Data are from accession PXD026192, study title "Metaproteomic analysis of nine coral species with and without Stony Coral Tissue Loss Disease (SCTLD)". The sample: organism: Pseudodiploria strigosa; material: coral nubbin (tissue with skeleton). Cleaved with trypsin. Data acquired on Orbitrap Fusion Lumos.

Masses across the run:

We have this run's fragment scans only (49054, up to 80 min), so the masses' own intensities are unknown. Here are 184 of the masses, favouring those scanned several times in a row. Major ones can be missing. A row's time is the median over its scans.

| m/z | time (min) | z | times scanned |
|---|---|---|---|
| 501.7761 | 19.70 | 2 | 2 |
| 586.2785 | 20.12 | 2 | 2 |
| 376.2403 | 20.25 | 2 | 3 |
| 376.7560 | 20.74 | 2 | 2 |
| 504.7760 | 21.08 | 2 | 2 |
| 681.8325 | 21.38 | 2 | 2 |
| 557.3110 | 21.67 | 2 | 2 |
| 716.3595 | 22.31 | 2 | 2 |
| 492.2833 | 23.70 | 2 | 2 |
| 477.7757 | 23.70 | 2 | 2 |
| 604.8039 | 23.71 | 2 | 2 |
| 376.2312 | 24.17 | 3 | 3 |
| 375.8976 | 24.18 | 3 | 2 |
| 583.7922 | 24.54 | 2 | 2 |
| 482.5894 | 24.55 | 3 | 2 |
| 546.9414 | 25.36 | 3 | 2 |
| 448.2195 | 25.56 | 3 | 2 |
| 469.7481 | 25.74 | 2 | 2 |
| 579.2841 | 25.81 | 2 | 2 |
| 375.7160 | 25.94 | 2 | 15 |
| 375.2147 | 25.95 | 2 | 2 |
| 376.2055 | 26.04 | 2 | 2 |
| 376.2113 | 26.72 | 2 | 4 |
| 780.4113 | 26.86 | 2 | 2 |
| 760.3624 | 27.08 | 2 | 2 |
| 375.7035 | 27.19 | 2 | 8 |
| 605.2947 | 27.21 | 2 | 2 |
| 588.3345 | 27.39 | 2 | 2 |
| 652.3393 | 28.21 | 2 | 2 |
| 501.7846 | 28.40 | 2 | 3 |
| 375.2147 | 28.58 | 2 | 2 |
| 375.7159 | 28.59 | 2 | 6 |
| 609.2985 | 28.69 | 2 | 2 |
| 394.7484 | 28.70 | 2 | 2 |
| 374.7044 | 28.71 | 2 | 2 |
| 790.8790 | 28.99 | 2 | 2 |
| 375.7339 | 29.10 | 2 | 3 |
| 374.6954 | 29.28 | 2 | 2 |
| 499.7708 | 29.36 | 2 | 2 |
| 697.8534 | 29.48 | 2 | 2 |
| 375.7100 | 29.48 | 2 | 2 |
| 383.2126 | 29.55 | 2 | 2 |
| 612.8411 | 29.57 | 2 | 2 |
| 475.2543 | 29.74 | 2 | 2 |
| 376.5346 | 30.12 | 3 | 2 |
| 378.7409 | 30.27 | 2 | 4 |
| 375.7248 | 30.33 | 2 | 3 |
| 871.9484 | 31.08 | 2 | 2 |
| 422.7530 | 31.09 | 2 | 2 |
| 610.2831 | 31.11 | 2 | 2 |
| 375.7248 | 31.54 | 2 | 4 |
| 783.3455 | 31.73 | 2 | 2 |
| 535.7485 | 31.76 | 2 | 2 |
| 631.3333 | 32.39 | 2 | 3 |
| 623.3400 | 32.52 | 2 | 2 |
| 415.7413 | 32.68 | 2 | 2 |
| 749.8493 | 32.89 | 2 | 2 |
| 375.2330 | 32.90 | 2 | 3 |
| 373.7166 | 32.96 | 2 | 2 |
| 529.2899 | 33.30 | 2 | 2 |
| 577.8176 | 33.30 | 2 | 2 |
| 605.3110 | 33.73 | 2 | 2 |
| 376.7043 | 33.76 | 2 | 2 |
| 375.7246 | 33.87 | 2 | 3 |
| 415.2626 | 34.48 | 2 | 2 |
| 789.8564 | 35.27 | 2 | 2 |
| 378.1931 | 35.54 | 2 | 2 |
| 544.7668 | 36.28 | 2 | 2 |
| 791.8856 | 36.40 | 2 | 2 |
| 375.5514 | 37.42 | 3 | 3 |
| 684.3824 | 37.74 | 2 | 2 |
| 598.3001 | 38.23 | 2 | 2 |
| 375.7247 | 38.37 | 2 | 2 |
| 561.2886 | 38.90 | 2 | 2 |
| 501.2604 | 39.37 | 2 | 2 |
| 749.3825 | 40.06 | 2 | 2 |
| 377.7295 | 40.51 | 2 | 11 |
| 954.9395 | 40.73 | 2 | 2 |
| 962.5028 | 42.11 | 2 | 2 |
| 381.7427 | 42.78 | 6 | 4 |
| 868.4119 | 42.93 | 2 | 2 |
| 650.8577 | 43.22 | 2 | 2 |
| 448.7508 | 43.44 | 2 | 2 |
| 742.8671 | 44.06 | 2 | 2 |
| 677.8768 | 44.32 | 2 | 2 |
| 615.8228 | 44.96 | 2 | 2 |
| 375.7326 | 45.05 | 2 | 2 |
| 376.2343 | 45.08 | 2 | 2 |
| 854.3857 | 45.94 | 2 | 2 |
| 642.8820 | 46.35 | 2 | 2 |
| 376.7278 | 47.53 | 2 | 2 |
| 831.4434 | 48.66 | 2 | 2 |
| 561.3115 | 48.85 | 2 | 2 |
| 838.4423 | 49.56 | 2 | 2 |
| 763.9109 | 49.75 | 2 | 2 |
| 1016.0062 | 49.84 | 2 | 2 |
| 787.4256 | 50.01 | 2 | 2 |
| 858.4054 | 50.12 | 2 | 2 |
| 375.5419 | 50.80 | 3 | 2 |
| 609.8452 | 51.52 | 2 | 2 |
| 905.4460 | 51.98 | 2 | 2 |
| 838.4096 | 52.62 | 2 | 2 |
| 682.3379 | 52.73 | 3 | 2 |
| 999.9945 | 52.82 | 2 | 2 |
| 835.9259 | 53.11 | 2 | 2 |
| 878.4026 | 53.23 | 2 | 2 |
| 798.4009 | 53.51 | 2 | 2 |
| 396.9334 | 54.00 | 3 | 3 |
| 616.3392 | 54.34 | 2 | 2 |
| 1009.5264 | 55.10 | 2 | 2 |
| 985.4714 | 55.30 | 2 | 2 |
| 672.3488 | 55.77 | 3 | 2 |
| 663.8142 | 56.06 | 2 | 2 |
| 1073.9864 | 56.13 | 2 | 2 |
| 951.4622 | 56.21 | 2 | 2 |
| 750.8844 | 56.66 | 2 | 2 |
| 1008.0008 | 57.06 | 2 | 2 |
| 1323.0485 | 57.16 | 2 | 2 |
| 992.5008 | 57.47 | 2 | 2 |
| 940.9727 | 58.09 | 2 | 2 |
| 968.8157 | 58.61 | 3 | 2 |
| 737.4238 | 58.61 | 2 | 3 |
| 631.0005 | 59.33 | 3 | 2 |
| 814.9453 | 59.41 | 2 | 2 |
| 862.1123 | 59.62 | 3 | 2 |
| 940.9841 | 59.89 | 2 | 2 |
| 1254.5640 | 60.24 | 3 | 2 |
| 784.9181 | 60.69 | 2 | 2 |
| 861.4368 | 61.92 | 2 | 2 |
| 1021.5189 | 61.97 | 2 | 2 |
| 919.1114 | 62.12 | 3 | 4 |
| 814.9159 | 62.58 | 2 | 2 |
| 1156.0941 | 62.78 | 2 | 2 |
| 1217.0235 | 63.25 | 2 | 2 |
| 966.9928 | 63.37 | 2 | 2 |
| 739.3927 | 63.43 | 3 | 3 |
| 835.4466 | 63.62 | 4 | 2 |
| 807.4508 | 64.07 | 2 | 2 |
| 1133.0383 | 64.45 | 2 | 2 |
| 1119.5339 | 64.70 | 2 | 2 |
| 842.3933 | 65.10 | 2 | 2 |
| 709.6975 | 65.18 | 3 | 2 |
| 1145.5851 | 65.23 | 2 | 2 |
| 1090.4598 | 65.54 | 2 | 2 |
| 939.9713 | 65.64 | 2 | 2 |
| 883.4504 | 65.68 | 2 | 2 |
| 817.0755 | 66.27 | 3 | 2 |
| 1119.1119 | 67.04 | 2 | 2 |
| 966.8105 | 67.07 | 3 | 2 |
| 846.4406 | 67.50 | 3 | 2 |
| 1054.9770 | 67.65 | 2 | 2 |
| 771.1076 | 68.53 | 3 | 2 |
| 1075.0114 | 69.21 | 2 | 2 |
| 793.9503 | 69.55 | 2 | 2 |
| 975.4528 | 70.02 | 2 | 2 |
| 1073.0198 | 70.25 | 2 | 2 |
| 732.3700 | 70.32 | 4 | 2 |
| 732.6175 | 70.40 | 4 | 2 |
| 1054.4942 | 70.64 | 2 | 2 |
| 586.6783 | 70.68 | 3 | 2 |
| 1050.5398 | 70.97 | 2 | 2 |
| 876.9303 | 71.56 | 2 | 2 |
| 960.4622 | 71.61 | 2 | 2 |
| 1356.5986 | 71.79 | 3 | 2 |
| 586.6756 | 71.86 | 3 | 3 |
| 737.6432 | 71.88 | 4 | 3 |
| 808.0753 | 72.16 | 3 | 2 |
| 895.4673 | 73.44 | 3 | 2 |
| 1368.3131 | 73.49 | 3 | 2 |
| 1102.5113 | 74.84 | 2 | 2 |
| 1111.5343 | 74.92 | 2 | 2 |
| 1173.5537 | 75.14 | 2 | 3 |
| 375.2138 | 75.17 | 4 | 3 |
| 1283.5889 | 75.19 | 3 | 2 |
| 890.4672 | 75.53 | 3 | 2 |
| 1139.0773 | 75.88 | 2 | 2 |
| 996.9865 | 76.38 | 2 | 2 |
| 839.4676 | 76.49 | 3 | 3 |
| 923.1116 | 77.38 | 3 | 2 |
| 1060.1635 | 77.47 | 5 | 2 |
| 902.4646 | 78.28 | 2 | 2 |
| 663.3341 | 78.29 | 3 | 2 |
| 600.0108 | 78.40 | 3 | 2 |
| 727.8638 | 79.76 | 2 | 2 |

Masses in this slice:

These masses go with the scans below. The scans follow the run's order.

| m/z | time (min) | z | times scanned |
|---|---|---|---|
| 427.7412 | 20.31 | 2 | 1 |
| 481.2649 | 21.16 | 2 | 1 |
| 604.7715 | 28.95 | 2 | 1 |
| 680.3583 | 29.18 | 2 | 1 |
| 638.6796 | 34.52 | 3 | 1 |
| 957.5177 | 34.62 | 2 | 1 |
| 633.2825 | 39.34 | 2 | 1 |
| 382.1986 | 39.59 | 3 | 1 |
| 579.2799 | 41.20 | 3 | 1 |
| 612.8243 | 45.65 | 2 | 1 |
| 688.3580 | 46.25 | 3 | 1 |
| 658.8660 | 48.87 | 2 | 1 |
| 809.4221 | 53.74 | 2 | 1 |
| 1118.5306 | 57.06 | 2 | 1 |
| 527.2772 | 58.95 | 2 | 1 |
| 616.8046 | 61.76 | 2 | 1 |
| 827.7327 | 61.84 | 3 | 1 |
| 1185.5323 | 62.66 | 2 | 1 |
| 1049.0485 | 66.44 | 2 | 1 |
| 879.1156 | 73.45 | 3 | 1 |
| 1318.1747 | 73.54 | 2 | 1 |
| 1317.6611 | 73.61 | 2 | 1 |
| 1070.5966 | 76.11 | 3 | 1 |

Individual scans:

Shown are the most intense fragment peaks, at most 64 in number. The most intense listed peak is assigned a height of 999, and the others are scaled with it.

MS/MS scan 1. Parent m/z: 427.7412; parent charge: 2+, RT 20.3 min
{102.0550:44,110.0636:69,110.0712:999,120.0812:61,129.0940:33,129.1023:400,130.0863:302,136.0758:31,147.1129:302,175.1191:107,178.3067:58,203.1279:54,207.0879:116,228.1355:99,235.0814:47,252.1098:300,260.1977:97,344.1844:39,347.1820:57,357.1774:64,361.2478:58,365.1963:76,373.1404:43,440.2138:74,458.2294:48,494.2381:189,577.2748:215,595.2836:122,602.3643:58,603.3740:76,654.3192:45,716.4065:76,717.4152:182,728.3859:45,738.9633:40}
Sequence: HNLETLK, 99%
Fragment matches: 110.0712 is imm H; 129.1023 is y1-H2O; 130.0863 is y1-NH3; 147.1129 is y1; 252.1098 is b2; 577.2748 is b5-H2O; 494.2381 is b4; 717.4152 is y6; 595.2836 is b5; 228.1355 is int NL; 260.1977 is y2; 603.3740 is y5; 365.1963 is b3; 357.1774 is int NLE; 361.2478 is y3; 347.1820 is b3-H2O; 458.2294 is int NLET; 235.0814 is b2-NH3; 102.0550 is imm E; 344.1844 is int LET

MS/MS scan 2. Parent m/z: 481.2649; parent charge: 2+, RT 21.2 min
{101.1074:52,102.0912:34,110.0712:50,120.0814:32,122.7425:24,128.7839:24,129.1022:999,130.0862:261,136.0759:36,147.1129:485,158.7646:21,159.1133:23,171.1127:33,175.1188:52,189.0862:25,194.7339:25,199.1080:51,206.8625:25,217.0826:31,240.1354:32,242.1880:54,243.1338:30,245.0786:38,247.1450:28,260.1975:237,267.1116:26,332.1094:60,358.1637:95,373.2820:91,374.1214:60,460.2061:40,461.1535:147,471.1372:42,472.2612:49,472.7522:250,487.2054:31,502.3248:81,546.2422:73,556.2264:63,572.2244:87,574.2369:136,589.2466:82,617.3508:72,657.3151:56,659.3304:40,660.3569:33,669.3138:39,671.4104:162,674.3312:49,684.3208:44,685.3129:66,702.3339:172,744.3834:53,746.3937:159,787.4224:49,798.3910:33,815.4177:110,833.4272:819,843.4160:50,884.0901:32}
Sequence: KSEDELLK, 99%
Fragment matches: 129.1022 is y1-H2O; 833.4272 is y7; 147.1129 is y1; 130.0862 is y1-NH3; 472.7522 is parent-NH3²⁺; 260.1975 is y2; 702.3339 is b6; 746.3937 is y6; 461.1535 is int SEDE; 815.4177 is b7; 358.1637 is int DEL; 373.2820 is y3; 572.2244 is b5-NH3; 589.2466 is b5; 502.3248 is y4; 617.3508 is y5; 685.3129 is b6-NH3; 374.1214 is int EDE; 332.1094 is int SED; 242.1880 is y2-H2O; 101.1074 is a1; 199.1080 is b2-NH3; 787.4224 is a7; 472.2612 is parent-H2O²⁺; 684.3208 is b6-H2O; 460.2061 is b4; 245.0786 is int ED; 798.3910 is b7-NH3; 217.0826 is int SE; 487.2054 is int EDEL; 243.1338 is int EL; 189.0862 is int SE-CO

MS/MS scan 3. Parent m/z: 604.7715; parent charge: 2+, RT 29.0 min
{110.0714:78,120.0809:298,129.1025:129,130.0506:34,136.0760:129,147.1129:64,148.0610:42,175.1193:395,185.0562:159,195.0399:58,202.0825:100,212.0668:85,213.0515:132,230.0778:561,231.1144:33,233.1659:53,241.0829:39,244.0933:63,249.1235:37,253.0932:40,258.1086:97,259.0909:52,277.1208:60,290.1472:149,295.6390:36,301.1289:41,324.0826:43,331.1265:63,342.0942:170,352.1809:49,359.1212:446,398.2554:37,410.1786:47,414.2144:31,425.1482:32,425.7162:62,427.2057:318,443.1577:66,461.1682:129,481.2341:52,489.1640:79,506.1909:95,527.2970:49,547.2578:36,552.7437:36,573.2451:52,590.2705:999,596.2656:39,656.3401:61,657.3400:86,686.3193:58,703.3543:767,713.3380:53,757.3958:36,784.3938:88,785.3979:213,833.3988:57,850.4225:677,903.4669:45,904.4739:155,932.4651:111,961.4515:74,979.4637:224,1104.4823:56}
Sequence: ENDFIYHDR, 99%
Fragment matches: 590.2705 is y4; 703.3543 is y5; 850.4225 is y6; 230.0778 is int ND; 359.1212 is b3; 175.1193 is y1; 427.2057 is y3; 120.0809 is imm F; 342.0942 is b3-NH3; 290.1472 is y2; 136.0760 is imm Y; 202.0825 is int ND-CO; 506.1909 is b4; 489.1640 is b4-NH3; 110.0714 is imm H; 331.1265 is a3; 244.0933 is b2; 425.7162 is y6²⁺; 833.3988 is y6-NH3; 573.2451 is y4-NH3; 352.1809 is y5²⁺; 410.1786 is y3-NH3; 301.1289 is int YH; 253.0932 is int HD; 295.6390 is y4²⁺; 414.2144 is int IYH

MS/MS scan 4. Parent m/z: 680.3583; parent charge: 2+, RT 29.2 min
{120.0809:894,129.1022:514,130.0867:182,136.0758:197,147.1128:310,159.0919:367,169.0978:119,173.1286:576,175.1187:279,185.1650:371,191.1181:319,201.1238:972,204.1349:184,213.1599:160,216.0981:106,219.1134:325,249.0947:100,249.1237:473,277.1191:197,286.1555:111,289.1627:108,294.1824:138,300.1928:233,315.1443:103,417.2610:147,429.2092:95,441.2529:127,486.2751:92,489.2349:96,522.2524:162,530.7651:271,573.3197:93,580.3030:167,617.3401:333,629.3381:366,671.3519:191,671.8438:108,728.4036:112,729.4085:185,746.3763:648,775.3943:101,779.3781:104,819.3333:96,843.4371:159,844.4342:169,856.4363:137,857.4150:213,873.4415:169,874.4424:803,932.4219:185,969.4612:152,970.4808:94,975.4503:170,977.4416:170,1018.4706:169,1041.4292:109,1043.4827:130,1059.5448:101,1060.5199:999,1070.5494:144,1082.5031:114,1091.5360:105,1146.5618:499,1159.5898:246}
Sequence: SLVWQEAENRK, 99%
Fragment matches: 1060.5199 is y8; 201.1238 is b2; 874.4424 is y7; 746.3763 is y6; 173.1286 is a2; 129.1022 is y1-H2O; 185.1650 is int LV-CO; 159.0919 is imm W; 617.3401 is y5; 147.1128 is y1; 530.7651 is y8²⁺; 1159.5898 is y9; 300.1928 is b3; 857.4150 is y7-NH3; 671.3519 is parent-H2O²⁺; 130.0867 is y1-NH3; 580.3030 is y9²⁺; 522.2524 is y8-NH3²⁺; 213.1599 is int LV; 417.2610 is y3; 856.4363 is y7-H2O; 1043.4827 is y8-NH3; 286.1555 is int VW; 671.8438 is parent-NH3²⁺; 315.1443 is int WQ; 429.2092 is y7-NH3²⁺; 486.2751 is b4

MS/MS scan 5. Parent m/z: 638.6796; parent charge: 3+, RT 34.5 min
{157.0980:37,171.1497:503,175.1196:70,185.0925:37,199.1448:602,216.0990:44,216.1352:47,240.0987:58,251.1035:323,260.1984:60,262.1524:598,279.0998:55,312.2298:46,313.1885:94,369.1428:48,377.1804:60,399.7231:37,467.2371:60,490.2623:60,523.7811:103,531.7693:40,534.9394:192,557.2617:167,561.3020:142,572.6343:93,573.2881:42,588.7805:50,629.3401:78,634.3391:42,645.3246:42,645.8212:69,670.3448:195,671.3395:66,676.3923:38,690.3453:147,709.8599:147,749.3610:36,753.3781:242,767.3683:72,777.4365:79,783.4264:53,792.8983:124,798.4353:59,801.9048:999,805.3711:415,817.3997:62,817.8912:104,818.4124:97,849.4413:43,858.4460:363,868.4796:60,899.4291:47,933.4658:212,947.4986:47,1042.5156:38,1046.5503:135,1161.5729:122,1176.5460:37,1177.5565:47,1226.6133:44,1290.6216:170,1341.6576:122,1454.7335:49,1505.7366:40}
Sequence: VVLPSKEDVKEEAIN(+0.98)SR, 99%
Fragment matches: 801.9048 is y14²⁺; 199.1448 is b2; 262.1524 is y2; 171.1497 is a2; 858.4460 is y15²⁺; 753.3781 is y13²⁺; 534.9394 is y14³⁺; 1290.6216 is y11; 557.2617 is int PSKED; 690.3453 is y6; 709.8599 is y12²⁺; 561.3020 is y5; 1046.5503 is y9; 792.8983 is y14-H2O²⁺; 1161.5729 is y10; 523.7811 is y9²⁺; 313.1885 is int PSK; 572.6343 is y15³⁺; 175.1196 is y1; 645.8212 is y11²⁺; 490.2623 is y4; 868.4796 is b8; 377.1804 is y3; 216.1352 is int SK; 312.2298 is b3; 849.4413 is y15-H2O²⁺; 1505.7366 is y13; 157.0980 is int PS-CO; 185.0925 is int PS

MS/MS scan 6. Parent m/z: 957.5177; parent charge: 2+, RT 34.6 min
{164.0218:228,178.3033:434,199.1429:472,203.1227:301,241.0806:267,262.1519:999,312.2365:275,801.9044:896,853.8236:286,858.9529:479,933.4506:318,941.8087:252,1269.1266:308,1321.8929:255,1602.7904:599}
Sequence: VVLPSKEDVKEEAIN(+0.98)SR, 45%
Fragment matches: 262.1519 is y2; 801.9044 is y14²⁺; 1602.7904 is y14; 199.1429 is b2

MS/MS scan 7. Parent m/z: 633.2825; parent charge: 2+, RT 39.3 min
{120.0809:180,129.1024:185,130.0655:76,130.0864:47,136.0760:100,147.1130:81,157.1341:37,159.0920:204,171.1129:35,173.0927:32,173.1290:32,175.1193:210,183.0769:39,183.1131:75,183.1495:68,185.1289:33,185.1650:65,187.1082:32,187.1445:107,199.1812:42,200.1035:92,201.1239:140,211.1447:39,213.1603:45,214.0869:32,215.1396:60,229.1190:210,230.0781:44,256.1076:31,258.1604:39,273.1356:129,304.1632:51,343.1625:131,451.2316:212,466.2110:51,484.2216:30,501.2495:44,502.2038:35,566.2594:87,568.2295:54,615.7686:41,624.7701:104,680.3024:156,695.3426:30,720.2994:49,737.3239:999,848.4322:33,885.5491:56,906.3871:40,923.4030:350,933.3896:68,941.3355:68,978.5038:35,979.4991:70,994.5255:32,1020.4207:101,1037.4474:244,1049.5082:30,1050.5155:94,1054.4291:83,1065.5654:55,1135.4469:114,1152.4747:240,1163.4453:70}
Sequence: LDNWGNDFER, 99%
Fragment matches: 737.3239 is y6; 923.4030 is y7; 1037.4474 is y8; 1152.4747 is y9; 451.2316 is y3; 175.1193 is y1; 229.1190 is b2; 159.0920 is imm W; 120.0809 is imm F; 680.3024 is y5; 201.1239 is a2; 343.1625 is b3; 1135.4469 is y9-NH3; 624.7701 is parent-NH3²⁺; 1020.4207 is y8-NH3; 566.2594 is y4; 568.2295 is y9-NH3²⁺; 304.1632 is y2; 720.2994 is y6-NH3; 230.0781 is int DN

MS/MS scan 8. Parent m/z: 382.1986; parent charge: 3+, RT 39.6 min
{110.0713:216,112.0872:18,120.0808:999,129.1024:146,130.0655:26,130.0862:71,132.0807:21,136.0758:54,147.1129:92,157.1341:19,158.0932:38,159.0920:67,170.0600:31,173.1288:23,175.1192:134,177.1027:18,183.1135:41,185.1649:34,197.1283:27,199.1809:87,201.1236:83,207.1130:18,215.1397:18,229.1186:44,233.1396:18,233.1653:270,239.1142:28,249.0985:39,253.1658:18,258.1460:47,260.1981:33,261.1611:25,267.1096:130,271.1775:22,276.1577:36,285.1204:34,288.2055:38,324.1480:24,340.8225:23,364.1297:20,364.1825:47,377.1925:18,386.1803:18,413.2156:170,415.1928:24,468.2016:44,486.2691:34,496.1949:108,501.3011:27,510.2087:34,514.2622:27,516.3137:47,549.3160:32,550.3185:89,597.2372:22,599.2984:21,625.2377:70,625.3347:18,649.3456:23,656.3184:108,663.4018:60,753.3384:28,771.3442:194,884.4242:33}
Sequence: FIIDGWHEK, 99%
Fragment matches: 120.0808 is imm F; 233.1653 is a2; 110.0713 is imm H; 771.3442 is y6; 413.2156 is y3; 129.1024 is y1-H2O; 267.1096 is int HE; 496.1949 is int DGWH; 656.3184 is y5; 147.1129 is y1; 201.1236 is int ID-CO; 130.0862 is y1-NH3; 159.0920 is imm W; 258.1460 is y2-H2O; 229.1186 is int ID; 249.0985 is int HE-H2O; 276.1577 is y2; 510.2087 is int GWHE; 884.4242 is y7; 239.1142 is int HE-CO; 753.3384 is y6-H2O; 130.0655 is y2-NH3²⁺; 261.1611 is b2; 324.1480 is int WH; 599.2984 is y4; 207.1130 is y3²⁺; 386.1803 is y6²⁺

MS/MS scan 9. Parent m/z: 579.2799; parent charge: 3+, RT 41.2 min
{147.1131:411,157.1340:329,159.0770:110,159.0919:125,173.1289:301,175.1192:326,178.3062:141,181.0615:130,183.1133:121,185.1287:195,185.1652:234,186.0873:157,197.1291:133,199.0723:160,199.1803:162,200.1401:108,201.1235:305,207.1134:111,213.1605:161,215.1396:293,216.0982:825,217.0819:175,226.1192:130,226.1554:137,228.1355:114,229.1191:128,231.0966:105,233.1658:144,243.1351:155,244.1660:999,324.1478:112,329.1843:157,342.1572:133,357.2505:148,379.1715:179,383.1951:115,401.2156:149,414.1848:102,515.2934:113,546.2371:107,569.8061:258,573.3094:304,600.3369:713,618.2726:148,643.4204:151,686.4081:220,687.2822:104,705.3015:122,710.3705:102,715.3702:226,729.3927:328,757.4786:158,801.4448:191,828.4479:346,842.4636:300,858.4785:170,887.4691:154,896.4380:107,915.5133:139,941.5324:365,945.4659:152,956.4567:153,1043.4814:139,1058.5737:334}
Sequence: GFHFESETDTEVIPK, 99%
Fragment matches: 244.1660 is y2; 147.1131 is y1; 686.4081 is y6; 801.4448 is y7; 357.2505 is y3; 618.2726 is b5; 226.1554 is y2-H2O; 342.1572 is b3; 705.3015 is b6; 324.1478 is b3-H2O

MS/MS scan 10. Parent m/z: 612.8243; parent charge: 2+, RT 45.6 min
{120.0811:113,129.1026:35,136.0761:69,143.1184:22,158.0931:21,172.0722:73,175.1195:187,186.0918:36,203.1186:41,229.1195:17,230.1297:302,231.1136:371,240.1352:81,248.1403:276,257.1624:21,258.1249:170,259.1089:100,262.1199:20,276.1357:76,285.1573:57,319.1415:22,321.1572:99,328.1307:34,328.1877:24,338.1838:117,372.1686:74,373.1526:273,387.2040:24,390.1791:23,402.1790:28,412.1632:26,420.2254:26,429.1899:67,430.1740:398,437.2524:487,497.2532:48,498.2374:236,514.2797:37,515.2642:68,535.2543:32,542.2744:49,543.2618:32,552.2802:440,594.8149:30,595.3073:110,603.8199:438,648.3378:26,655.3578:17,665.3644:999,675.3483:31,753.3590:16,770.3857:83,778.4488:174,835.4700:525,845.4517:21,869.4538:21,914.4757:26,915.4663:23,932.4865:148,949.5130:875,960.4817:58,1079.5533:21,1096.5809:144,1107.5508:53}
Sequence: none found

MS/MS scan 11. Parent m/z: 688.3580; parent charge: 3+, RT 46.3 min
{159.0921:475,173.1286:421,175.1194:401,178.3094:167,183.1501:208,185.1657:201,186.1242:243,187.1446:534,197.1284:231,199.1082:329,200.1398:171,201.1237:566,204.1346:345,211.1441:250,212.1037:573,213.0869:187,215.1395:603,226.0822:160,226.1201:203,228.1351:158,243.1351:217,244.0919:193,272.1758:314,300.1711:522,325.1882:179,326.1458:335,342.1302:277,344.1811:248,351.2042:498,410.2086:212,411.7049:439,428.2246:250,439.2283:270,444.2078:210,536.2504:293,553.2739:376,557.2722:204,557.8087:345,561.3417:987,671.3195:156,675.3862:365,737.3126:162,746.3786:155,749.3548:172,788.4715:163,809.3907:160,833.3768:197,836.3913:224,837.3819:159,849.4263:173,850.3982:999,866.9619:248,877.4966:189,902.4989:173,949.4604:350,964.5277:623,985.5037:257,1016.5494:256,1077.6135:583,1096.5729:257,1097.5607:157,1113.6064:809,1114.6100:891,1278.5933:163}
Sequence: ISEKDNYVPNNLNPIFGK isolated at M+1, 95%
Fragment matches: 850.3982 is b7; 561.3417 is y5; 1114.6100 is y10 M+1; 1113.6064 is y10; 201.1237 is b2; 351.2042 is y3; 173.1286 is a2; 553.2739 is int PNNLN; 675.3862 is y6; 949.4604 is b8; 204.1346 is y2; 326.1458 is int PNN; 439.2283 is int PNNL; 1096.5729 is y10-NH3; 1016.5494 is y9; 866.9619 is y15²⁺; 186.1242 is y2-H2O; 833.3768 is b7-NH3; 325.1882 is int LNP; 902.4989 is y8; 788.4715 is y7

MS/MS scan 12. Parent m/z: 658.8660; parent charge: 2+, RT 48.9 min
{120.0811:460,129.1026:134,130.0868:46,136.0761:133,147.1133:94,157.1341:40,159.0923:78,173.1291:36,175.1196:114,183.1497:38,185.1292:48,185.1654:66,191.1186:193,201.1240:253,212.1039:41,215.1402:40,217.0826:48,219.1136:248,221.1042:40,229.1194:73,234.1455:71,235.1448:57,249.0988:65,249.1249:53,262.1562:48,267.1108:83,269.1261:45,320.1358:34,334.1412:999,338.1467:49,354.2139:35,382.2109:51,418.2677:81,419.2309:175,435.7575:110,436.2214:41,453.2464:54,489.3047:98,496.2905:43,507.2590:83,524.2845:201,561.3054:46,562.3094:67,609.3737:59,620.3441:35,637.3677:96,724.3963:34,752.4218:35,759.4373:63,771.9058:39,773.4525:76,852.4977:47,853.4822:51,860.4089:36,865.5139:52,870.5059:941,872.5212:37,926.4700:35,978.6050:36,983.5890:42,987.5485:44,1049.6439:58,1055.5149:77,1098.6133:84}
Sequence: FADIPNGLAAISK, 90%
Fragment matches: 334.1412 is b3; 870.5059 is y9; 120.0811 is imm F; 201.1240 is int IS; 219.1136 is b2; 524.2845 is int PNGLAA; 191.1186 is a2; 129.1026 is y1-H2O; 435.7575 is y9²⁺; 489.3047 is y5; 147.1133 is y1; 1098.6133 is y11; 418.2677 is y4; 773.4525 is y8; 229.1194 is int DI; 234.1455 is y2; 453.2464 is int PNGLA; 382.2109 is int IPNG; 853.4822 is y9-NH3; 185.1292 is int LA; 852.4977 is y9-H2O; 130.0868 is y1-NH3; 269.1261 is int PNG; 983.5890 is y10; 212.1039 is int PN; 157.1341 is int LA-CO; 173.1291 is int IS-CO

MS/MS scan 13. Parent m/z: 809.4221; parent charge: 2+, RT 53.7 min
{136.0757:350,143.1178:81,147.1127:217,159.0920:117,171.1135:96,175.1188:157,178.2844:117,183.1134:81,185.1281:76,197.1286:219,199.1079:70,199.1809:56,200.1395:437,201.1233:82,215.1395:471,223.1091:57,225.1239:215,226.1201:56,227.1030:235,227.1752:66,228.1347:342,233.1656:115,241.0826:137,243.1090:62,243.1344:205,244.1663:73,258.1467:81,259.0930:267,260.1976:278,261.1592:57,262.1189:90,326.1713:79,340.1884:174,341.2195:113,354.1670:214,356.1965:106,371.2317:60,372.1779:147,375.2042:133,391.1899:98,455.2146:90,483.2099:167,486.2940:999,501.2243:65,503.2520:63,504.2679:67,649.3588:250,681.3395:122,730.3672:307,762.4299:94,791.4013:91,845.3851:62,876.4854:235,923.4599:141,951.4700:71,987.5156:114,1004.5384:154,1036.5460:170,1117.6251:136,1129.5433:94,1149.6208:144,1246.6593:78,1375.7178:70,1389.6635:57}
Sequence: ELEELQNLYPEIK, 99%
Fragment matches: 486.2940 is y4; 215.1395 is a2; 200.1395 is int NL-CO; 136.0757 is imm Y; 228.1347 is int NL; 260.1976 is y2; 259.0930 is int EE; 649.3588 is y5; 227.1030 is int PE; 876.4854 is y7; 147.1127 is y1; 225.1239 is b2-H2O; 354.1670 is b3-H2O; 243.1344 is b2; 340.1884 is int PEI; 483.2099 is b4-H2O; 1004.5384 is y8; 372.1779 is b3; 241.0826 is int EE-H2O; 1117.6251 is y9; 987.5156 is y8-NH3; 356.1965 is int LQN; 762.4299 is y6; 1246.6593 is y10; 951.4700 is b8-H2O; 199.1079 is int PE-CO; 1375.7178 is y11; 501.2243 is b4; 503.2520 is int LYPE; 243.1090 is int QN; 371.2317 is y3-H2O

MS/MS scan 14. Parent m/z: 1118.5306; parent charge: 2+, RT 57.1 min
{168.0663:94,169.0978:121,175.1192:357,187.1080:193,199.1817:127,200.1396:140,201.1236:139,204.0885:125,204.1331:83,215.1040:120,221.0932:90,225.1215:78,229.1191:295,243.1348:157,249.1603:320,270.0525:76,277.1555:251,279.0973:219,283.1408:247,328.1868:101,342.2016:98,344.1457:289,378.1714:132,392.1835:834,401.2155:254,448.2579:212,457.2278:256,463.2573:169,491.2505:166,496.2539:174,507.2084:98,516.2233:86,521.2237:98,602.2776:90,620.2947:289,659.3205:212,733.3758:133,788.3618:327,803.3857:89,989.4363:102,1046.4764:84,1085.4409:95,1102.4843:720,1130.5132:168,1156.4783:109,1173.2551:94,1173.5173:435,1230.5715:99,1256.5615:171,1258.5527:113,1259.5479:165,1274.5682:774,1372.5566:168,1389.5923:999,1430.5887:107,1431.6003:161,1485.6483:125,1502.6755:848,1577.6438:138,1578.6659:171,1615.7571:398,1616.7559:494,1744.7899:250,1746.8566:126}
Sequence: LYEVEVIDTAGQEEYSSFR isolated at M+1, 45% or LYEVEIVDTAGQEEYSSFR isolated at M+1, 30%
The peaks leave doubt about the order of one residue pair.
Fragment matches for the first candidate: 1389.5923 is y12; 1502.6755 is y13; 392.1835 is int YEV; 1274.5682 is y11; 1102.4843 is y9; 1173.5173 is y10; 175.1192 is y1; 788.3618 is y6; 249.1603 is a2; 229.1191 is int EV; 457.2278 is int EVEV; 277.1555 is b2; 659.3205 is y5; 496.2539 is y4; 1256.5615 is y11-H2O; 1372.5566 is y12-NH3; 201.1236 is int EV-CO; 733.3758 is b6; 1485.6483 is y13-NH3; 1156.4783 is y10-NH3; 328.1868 is int VEV; 521.2237 is int YEVE; 342.2016 is int EVI; 1085.4409 is y9-NH3

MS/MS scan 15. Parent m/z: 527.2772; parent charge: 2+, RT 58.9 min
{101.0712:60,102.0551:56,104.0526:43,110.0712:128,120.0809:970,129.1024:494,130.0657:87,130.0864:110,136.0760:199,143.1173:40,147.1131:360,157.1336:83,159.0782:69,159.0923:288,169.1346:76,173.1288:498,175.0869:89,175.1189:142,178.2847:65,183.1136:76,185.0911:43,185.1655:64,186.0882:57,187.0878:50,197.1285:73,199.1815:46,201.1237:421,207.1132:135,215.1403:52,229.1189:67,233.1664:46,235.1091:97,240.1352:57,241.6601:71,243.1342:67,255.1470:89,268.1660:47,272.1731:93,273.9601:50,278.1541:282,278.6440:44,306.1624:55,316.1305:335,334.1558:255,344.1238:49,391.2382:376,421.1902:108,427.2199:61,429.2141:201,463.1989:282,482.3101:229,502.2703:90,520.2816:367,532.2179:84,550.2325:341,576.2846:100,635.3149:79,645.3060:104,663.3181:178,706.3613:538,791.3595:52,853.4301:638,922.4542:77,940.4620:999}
Sequence: ISFWELMK, 99%
Fragment matches: 940.4620 is y7; 120.0809 is imm F; 853.4301 is y6; 706.3613 is y5; 173.1288 is a2; 129.1024 is y1-H2O; 201.1237 is b2; 391.2382 is y3; 520.2816 is y4; 147.1131 is y1; 550.2325 is int SFWE; 316.1305 is int WE; 159.0923 is imm W; 278.1541 is y2; 463.1989 is int FWE; 334.1558 is int FW; 429.2141 is int WEL; 663.3181 is b5; 207.1132 is int SF-CO; 130.0864 is y1-NH3; 421.1902 is int SFW; 645.3060 is b5-H2O; 576.2846 is int FWEL; 235.1091 is int SF; 502.2703 is y4-H2O; 922.4542 is y7-H2O; 183.1136 is b2-H2O; 243.1342 is int EL; 427.2199 is y6²⁺; 102.0551 is imm E; 306.1624 is int FW-CO; 215.1403 is int EL-CO; 104.0526 is imm M

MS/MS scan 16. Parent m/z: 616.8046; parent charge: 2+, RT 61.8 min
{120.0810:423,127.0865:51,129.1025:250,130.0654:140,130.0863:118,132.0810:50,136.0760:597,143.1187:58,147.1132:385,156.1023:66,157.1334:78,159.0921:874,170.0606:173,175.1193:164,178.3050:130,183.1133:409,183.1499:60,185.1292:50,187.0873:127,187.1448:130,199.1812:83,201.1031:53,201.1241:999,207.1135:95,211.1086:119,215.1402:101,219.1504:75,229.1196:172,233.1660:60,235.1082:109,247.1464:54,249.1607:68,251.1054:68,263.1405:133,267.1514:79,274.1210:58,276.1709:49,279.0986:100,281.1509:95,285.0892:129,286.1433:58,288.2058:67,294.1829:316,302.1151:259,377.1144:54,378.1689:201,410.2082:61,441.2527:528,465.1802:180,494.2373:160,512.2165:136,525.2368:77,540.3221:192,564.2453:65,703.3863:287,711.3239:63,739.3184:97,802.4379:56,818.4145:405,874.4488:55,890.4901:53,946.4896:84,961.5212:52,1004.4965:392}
Sequence: EVWDYVFFK, 99%
Fragment matches: 201.1241 is a2; 159.0921 is imm W; 136.0760 is imm Y; 441.2527 is y3; 120.0810 is imm F; 818.4145 is y6; 1004.4965 is y7; 147.1132 is y1; 294.1829 is y2; 703.3863 is y5; 302.1151 is int WD; 129.1025 is y1-H2O; 378.1689 is int DYV; 540.3221 is y4; 465.1802 is int WDY; 229.1196 is b2; 494.2373 is y7-NH3²⁺; 512.2165 is b4-H2O; 263.1405 is int YV; 211.1086 is b2-H2O; 130.0863 is y1-NH3; 279.0986 is int DY; 525.2368 is int DYVF; 219.1504 is int VF-CO; 251.1054 is int DY-CO; 564.2453 is int VWDY; 410.2082 is int YVF; 274.1210 is int WD-CO; 247.1464 is int VF; 276.1709 is y2-H2O

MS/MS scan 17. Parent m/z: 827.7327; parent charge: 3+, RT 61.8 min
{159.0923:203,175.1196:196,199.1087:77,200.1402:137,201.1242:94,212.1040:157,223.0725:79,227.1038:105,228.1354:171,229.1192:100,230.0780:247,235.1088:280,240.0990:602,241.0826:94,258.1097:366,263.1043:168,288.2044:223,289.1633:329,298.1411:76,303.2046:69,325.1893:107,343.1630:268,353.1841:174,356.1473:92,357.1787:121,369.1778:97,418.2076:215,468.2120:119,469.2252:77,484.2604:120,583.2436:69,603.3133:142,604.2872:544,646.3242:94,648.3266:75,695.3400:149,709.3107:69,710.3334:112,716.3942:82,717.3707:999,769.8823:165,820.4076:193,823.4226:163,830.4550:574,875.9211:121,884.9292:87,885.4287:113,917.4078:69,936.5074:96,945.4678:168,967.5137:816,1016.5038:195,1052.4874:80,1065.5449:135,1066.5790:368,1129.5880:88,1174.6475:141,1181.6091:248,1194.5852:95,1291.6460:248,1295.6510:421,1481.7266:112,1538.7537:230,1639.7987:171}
Sequence: unidentified

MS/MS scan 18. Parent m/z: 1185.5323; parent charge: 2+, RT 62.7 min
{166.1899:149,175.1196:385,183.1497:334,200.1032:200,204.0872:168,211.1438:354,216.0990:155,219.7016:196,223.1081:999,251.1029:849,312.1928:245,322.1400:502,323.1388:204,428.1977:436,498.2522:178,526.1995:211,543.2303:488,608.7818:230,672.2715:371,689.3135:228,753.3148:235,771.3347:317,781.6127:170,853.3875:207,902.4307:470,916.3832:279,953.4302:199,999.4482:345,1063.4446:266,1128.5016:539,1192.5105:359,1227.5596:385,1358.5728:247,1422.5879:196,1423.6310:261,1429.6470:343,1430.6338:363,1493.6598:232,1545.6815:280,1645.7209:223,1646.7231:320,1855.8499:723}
Sequence: SYAQPLTDAMVEFYSM(+15.99)SQER isolated at M+1, 90%
Fragment matches: 223.1081 is a2; 251.1029 is b2; 1855.8499 is y16-CH4SO; 1128.5016 is y9-CH4SO; 322.1400 is b3; 175.1196 is y1; 1227.5596 is y10-CH4SO; 1192.5105 is y9; 999.4482 is y8-CH4SO; 1429.6470 is y12-CH4SO; 1646.7231 is y14-CH4SO M+1; 916.3832 is y7; 1063.4446 is y8; 312.1928 is int PLT; 753.3148 is y6; 1493.6598 is y12; 1645.7209 is y14-CH4SO; 1422.5879 is y11

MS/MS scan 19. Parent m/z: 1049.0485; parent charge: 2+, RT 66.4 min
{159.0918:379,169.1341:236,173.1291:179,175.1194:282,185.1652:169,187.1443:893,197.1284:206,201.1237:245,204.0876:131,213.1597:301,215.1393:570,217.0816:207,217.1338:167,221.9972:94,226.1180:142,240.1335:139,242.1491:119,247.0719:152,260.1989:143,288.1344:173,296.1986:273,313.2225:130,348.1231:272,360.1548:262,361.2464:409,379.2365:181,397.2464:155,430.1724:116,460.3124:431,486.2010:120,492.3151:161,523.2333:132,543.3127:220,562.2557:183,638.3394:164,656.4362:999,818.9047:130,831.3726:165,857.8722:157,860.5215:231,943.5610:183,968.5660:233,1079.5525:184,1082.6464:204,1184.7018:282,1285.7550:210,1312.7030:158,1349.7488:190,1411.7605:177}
Sequence: TIMDTWTLQM(+15.99)GFPVVTIK, 90%
Fragment matches: 656.4362 is y6; 187.1443 is a2; 215.1393 is b2; 460.3124 is y4; 361.2464 is y3; 159.0918 is imm W; 1184.7018 is y11-CH4SO; 296.1986 is int PVV; 348.1231 is int MDT; 201.1237 is int VT; 860.5215 is y8; 1285.7550 is y12-CH4SO; 217.0816 is int DT; 197.1284 is b2-H2O; 1349.7488 is y12; 943.5610 is y9-CH4SO; 562.2557 is b5; 173.1291 is int VT-CO; 288.1344 is int TW; 831.3726 is b7-H2O; 397.2464 is int PVVT; 260.1989 is y2; 242.1491 is int LQ

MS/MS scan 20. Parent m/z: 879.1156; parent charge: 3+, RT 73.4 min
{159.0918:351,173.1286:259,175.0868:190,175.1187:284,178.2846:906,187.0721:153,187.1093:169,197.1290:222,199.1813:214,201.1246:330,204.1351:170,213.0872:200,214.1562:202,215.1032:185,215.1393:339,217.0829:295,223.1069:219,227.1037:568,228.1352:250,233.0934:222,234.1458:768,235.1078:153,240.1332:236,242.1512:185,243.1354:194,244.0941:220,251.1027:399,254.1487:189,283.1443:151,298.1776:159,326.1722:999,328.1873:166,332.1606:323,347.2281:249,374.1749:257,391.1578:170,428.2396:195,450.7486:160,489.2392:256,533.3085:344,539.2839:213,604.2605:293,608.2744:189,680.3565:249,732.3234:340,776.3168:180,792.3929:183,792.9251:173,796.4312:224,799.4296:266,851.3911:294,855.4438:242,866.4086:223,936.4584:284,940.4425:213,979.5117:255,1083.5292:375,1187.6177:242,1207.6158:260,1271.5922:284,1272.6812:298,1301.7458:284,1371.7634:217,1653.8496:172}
Sequence: YSVWIGGSILSSLSTFQQM(+15.99)WISK isolated at M+1, 90%
Fragment matches: 234.1458 is y2; 251.1027 is b2; 1083.5292 is y8; 159.0918 is imm W; 533.3085 is y4; 332.1606 is b3-H2O; 1271.5922 is y10; 936.4584 is y7; 1207.6158 is y10-CH4SO; 228.1352 is int IGG; 347.2281 is y3; 233.0934 is b2-H2O; 223.1069 is a2; 1653.8496 is y14-H2O

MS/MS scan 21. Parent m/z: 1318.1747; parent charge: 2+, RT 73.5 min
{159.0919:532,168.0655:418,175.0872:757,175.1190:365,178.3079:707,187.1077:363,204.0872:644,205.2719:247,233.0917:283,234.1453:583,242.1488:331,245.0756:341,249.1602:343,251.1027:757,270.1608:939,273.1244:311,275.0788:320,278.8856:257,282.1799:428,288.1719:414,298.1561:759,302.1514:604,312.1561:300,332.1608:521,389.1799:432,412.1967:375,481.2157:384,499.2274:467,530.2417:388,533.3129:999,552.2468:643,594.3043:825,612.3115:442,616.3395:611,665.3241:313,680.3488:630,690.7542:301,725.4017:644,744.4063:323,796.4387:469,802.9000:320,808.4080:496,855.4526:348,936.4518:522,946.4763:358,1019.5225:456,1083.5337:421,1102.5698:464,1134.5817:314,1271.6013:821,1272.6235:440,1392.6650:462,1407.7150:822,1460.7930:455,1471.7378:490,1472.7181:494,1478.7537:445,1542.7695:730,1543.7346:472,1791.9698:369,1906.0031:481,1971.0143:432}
Sequence: YSVWIGGSILSSLSTFQQM(+15.99)WISK isolated at M+1, 90%
Fragment matches: 533.3129 is y4; 1271.6013 is y10; 251.1027 is b2; 680.3488 is y5; 234.1453 is y2; 159.0919 is imm W; 936.4518 is y7; 332.1608 is b3-H2O; 808.4080 is y6; 1471.7378 is y12; 1083.5337 is y8; 744.4063 is y6-CH4SO; 1134.5817 is y20-NH3²⁺; 233.0917 is b2-H2O

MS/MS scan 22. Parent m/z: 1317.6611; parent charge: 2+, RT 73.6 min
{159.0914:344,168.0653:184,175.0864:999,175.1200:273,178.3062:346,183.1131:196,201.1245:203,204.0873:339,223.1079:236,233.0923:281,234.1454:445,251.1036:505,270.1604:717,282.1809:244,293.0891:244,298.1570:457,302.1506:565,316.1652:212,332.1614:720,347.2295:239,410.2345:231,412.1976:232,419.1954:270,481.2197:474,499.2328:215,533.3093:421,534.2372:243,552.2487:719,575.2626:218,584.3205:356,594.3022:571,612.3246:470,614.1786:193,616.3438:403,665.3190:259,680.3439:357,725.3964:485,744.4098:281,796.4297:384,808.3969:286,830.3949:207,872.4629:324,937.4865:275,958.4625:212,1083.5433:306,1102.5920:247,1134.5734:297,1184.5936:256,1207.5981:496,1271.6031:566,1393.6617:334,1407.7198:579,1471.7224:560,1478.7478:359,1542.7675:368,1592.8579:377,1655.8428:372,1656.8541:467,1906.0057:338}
Sequence: YSVWIGGSILSSLSTFQQM(+15.99)WISK, 90%
Fragment matches: 332.1614 is b3-H2O; 1407.7198 is y12-CH4SO; 1271.6031 is y10; 1471.7224 is y12; 251.1036 is b2; 234.1454 is y2; 533.3093 is y4; 616.3438 is y5-CH4SO; 680.3439 is y5; 159.0914 is imm W; 872.4629 is y7-CH4SO; 1083.5433 is y8; 1134.5734 is y20-NH3²⁺; 808.3969 is y6; 233.0923 is b2-H2O; 744.4098 is y6-CH4SO; 1184.5936 is y9; 534.2372 is int M(+15.99)WIS; 347.2295 is y3; 223.1079 is a2; 575.2626 is int QM(+15.99)WI

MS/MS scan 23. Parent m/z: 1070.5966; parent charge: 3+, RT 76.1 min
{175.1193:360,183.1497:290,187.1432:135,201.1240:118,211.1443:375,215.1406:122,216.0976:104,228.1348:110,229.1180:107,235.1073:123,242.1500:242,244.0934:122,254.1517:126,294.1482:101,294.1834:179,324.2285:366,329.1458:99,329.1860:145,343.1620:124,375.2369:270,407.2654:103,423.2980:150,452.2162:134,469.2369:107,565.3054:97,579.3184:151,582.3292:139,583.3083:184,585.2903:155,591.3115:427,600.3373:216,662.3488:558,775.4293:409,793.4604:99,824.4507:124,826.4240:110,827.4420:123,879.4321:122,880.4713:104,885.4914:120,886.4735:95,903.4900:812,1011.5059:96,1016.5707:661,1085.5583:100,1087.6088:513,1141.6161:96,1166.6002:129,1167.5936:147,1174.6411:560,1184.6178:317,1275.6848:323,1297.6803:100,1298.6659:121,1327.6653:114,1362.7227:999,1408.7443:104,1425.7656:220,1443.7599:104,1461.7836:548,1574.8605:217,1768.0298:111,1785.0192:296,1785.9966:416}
Sequence: GTITNILEENVLQPLLVSTSAIQLASETVR, 99%
Fragment matches: 1362.7227 is y13; 903.4900 is y8; 1016.5707 is y9; 1174.6411 is y11; 662.3488 is y6; 1461.7836 is y14; 1087.6088 is y10; 591.3115 is y5; 775.4293 is y7; 211.1443 is int PL; 324.2285 is int PLL; 175.1193 is y1; 1275.6848 is y12; 1184.6178 is b11; 1785.0192 is y17; 183.1497 is int PL-CO; 375.2369 is y3; 242.1500 is int LQ; 1425.7656 is b13; 1574.8605 is y15; 600.3373 is b6; 583.3083 is b6-NH3; 579.3184 is y11-NH3²⁺; 423.2980 is int PLLV; 1167.5936 is b11-NH3; 582.3292 is b6-H2O; 187.1432 is int TI-CO; 1166.6002 is b11-H2O; 254.1517 is b3-H2O; 343.1620 is int ENV; 824.4507 is b8-H2O; 215.1406 is int TI; 244.0934 is int EN; 885.4914 is y8-H2O; 201.1240 is int TV; 228.1348 is int NI; 469.2369 is b5-H2O; 216.0976 is int TN; 1408.7443 is b13-NH3; 1443.7599 is y14-H2O; 1085.5583 is b10; 1297.6803 is b12; 886.4735 is y8-NH3

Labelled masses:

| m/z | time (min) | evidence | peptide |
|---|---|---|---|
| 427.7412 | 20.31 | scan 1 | HNLETLK |
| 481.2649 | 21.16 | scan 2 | KSEDELLK |
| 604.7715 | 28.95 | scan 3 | ENDFIYHDR |
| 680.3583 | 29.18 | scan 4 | SLVWQEAENRK |
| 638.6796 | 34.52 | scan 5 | VVLPSKEDVKEEAIN(+0.98)SR |
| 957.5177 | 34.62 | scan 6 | VVLPSKEDVKEEAIN(+0.98)SR (only a guess) |
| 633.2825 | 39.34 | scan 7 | LDNWGNDFER |
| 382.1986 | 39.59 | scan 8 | FIIDGWHEK |
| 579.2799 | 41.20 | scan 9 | GFHFESETDTEVIPK |
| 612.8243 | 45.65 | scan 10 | unknown |
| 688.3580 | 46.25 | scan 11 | ISEKDNYVPNNLNPIFGK isolated at M+1 |
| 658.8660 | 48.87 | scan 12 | FADIPNGLAAISK |
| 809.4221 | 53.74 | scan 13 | ELEELQNLYPEIK |
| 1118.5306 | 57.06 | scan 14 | LYEVEVIDTAGQEEYSSFR isolated at M+1 (only a guess) |
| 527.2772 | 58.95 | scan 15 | ISFWELMK |
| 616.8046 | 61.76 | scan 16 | EVWDYVFFK |
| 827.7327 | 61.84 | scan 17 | unknown |
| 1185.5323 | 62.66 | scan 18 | SYAQPLTDAMVEFYSM(+15.99)SQER isolated at M+1 |
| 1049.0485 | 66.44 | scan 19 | TIMDTWTLQM(+15.99)GFPVVTIK |
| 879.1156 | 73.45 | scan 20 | YSVWIGGSILSSLSTFQQM(+15.99)WISK isolated at M+1 |
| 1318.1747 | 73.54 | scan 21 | YSVWIGGSILSSLSTFQQM(+15.99)WISK isolated at M+1 |
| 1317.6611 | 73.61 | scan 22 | YSVWIGGSILSSLSTFQQM(+15.99)WISK |
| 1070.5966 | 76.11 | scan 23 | GTITNILEENVLQPLLVSTSAIQLASETVR |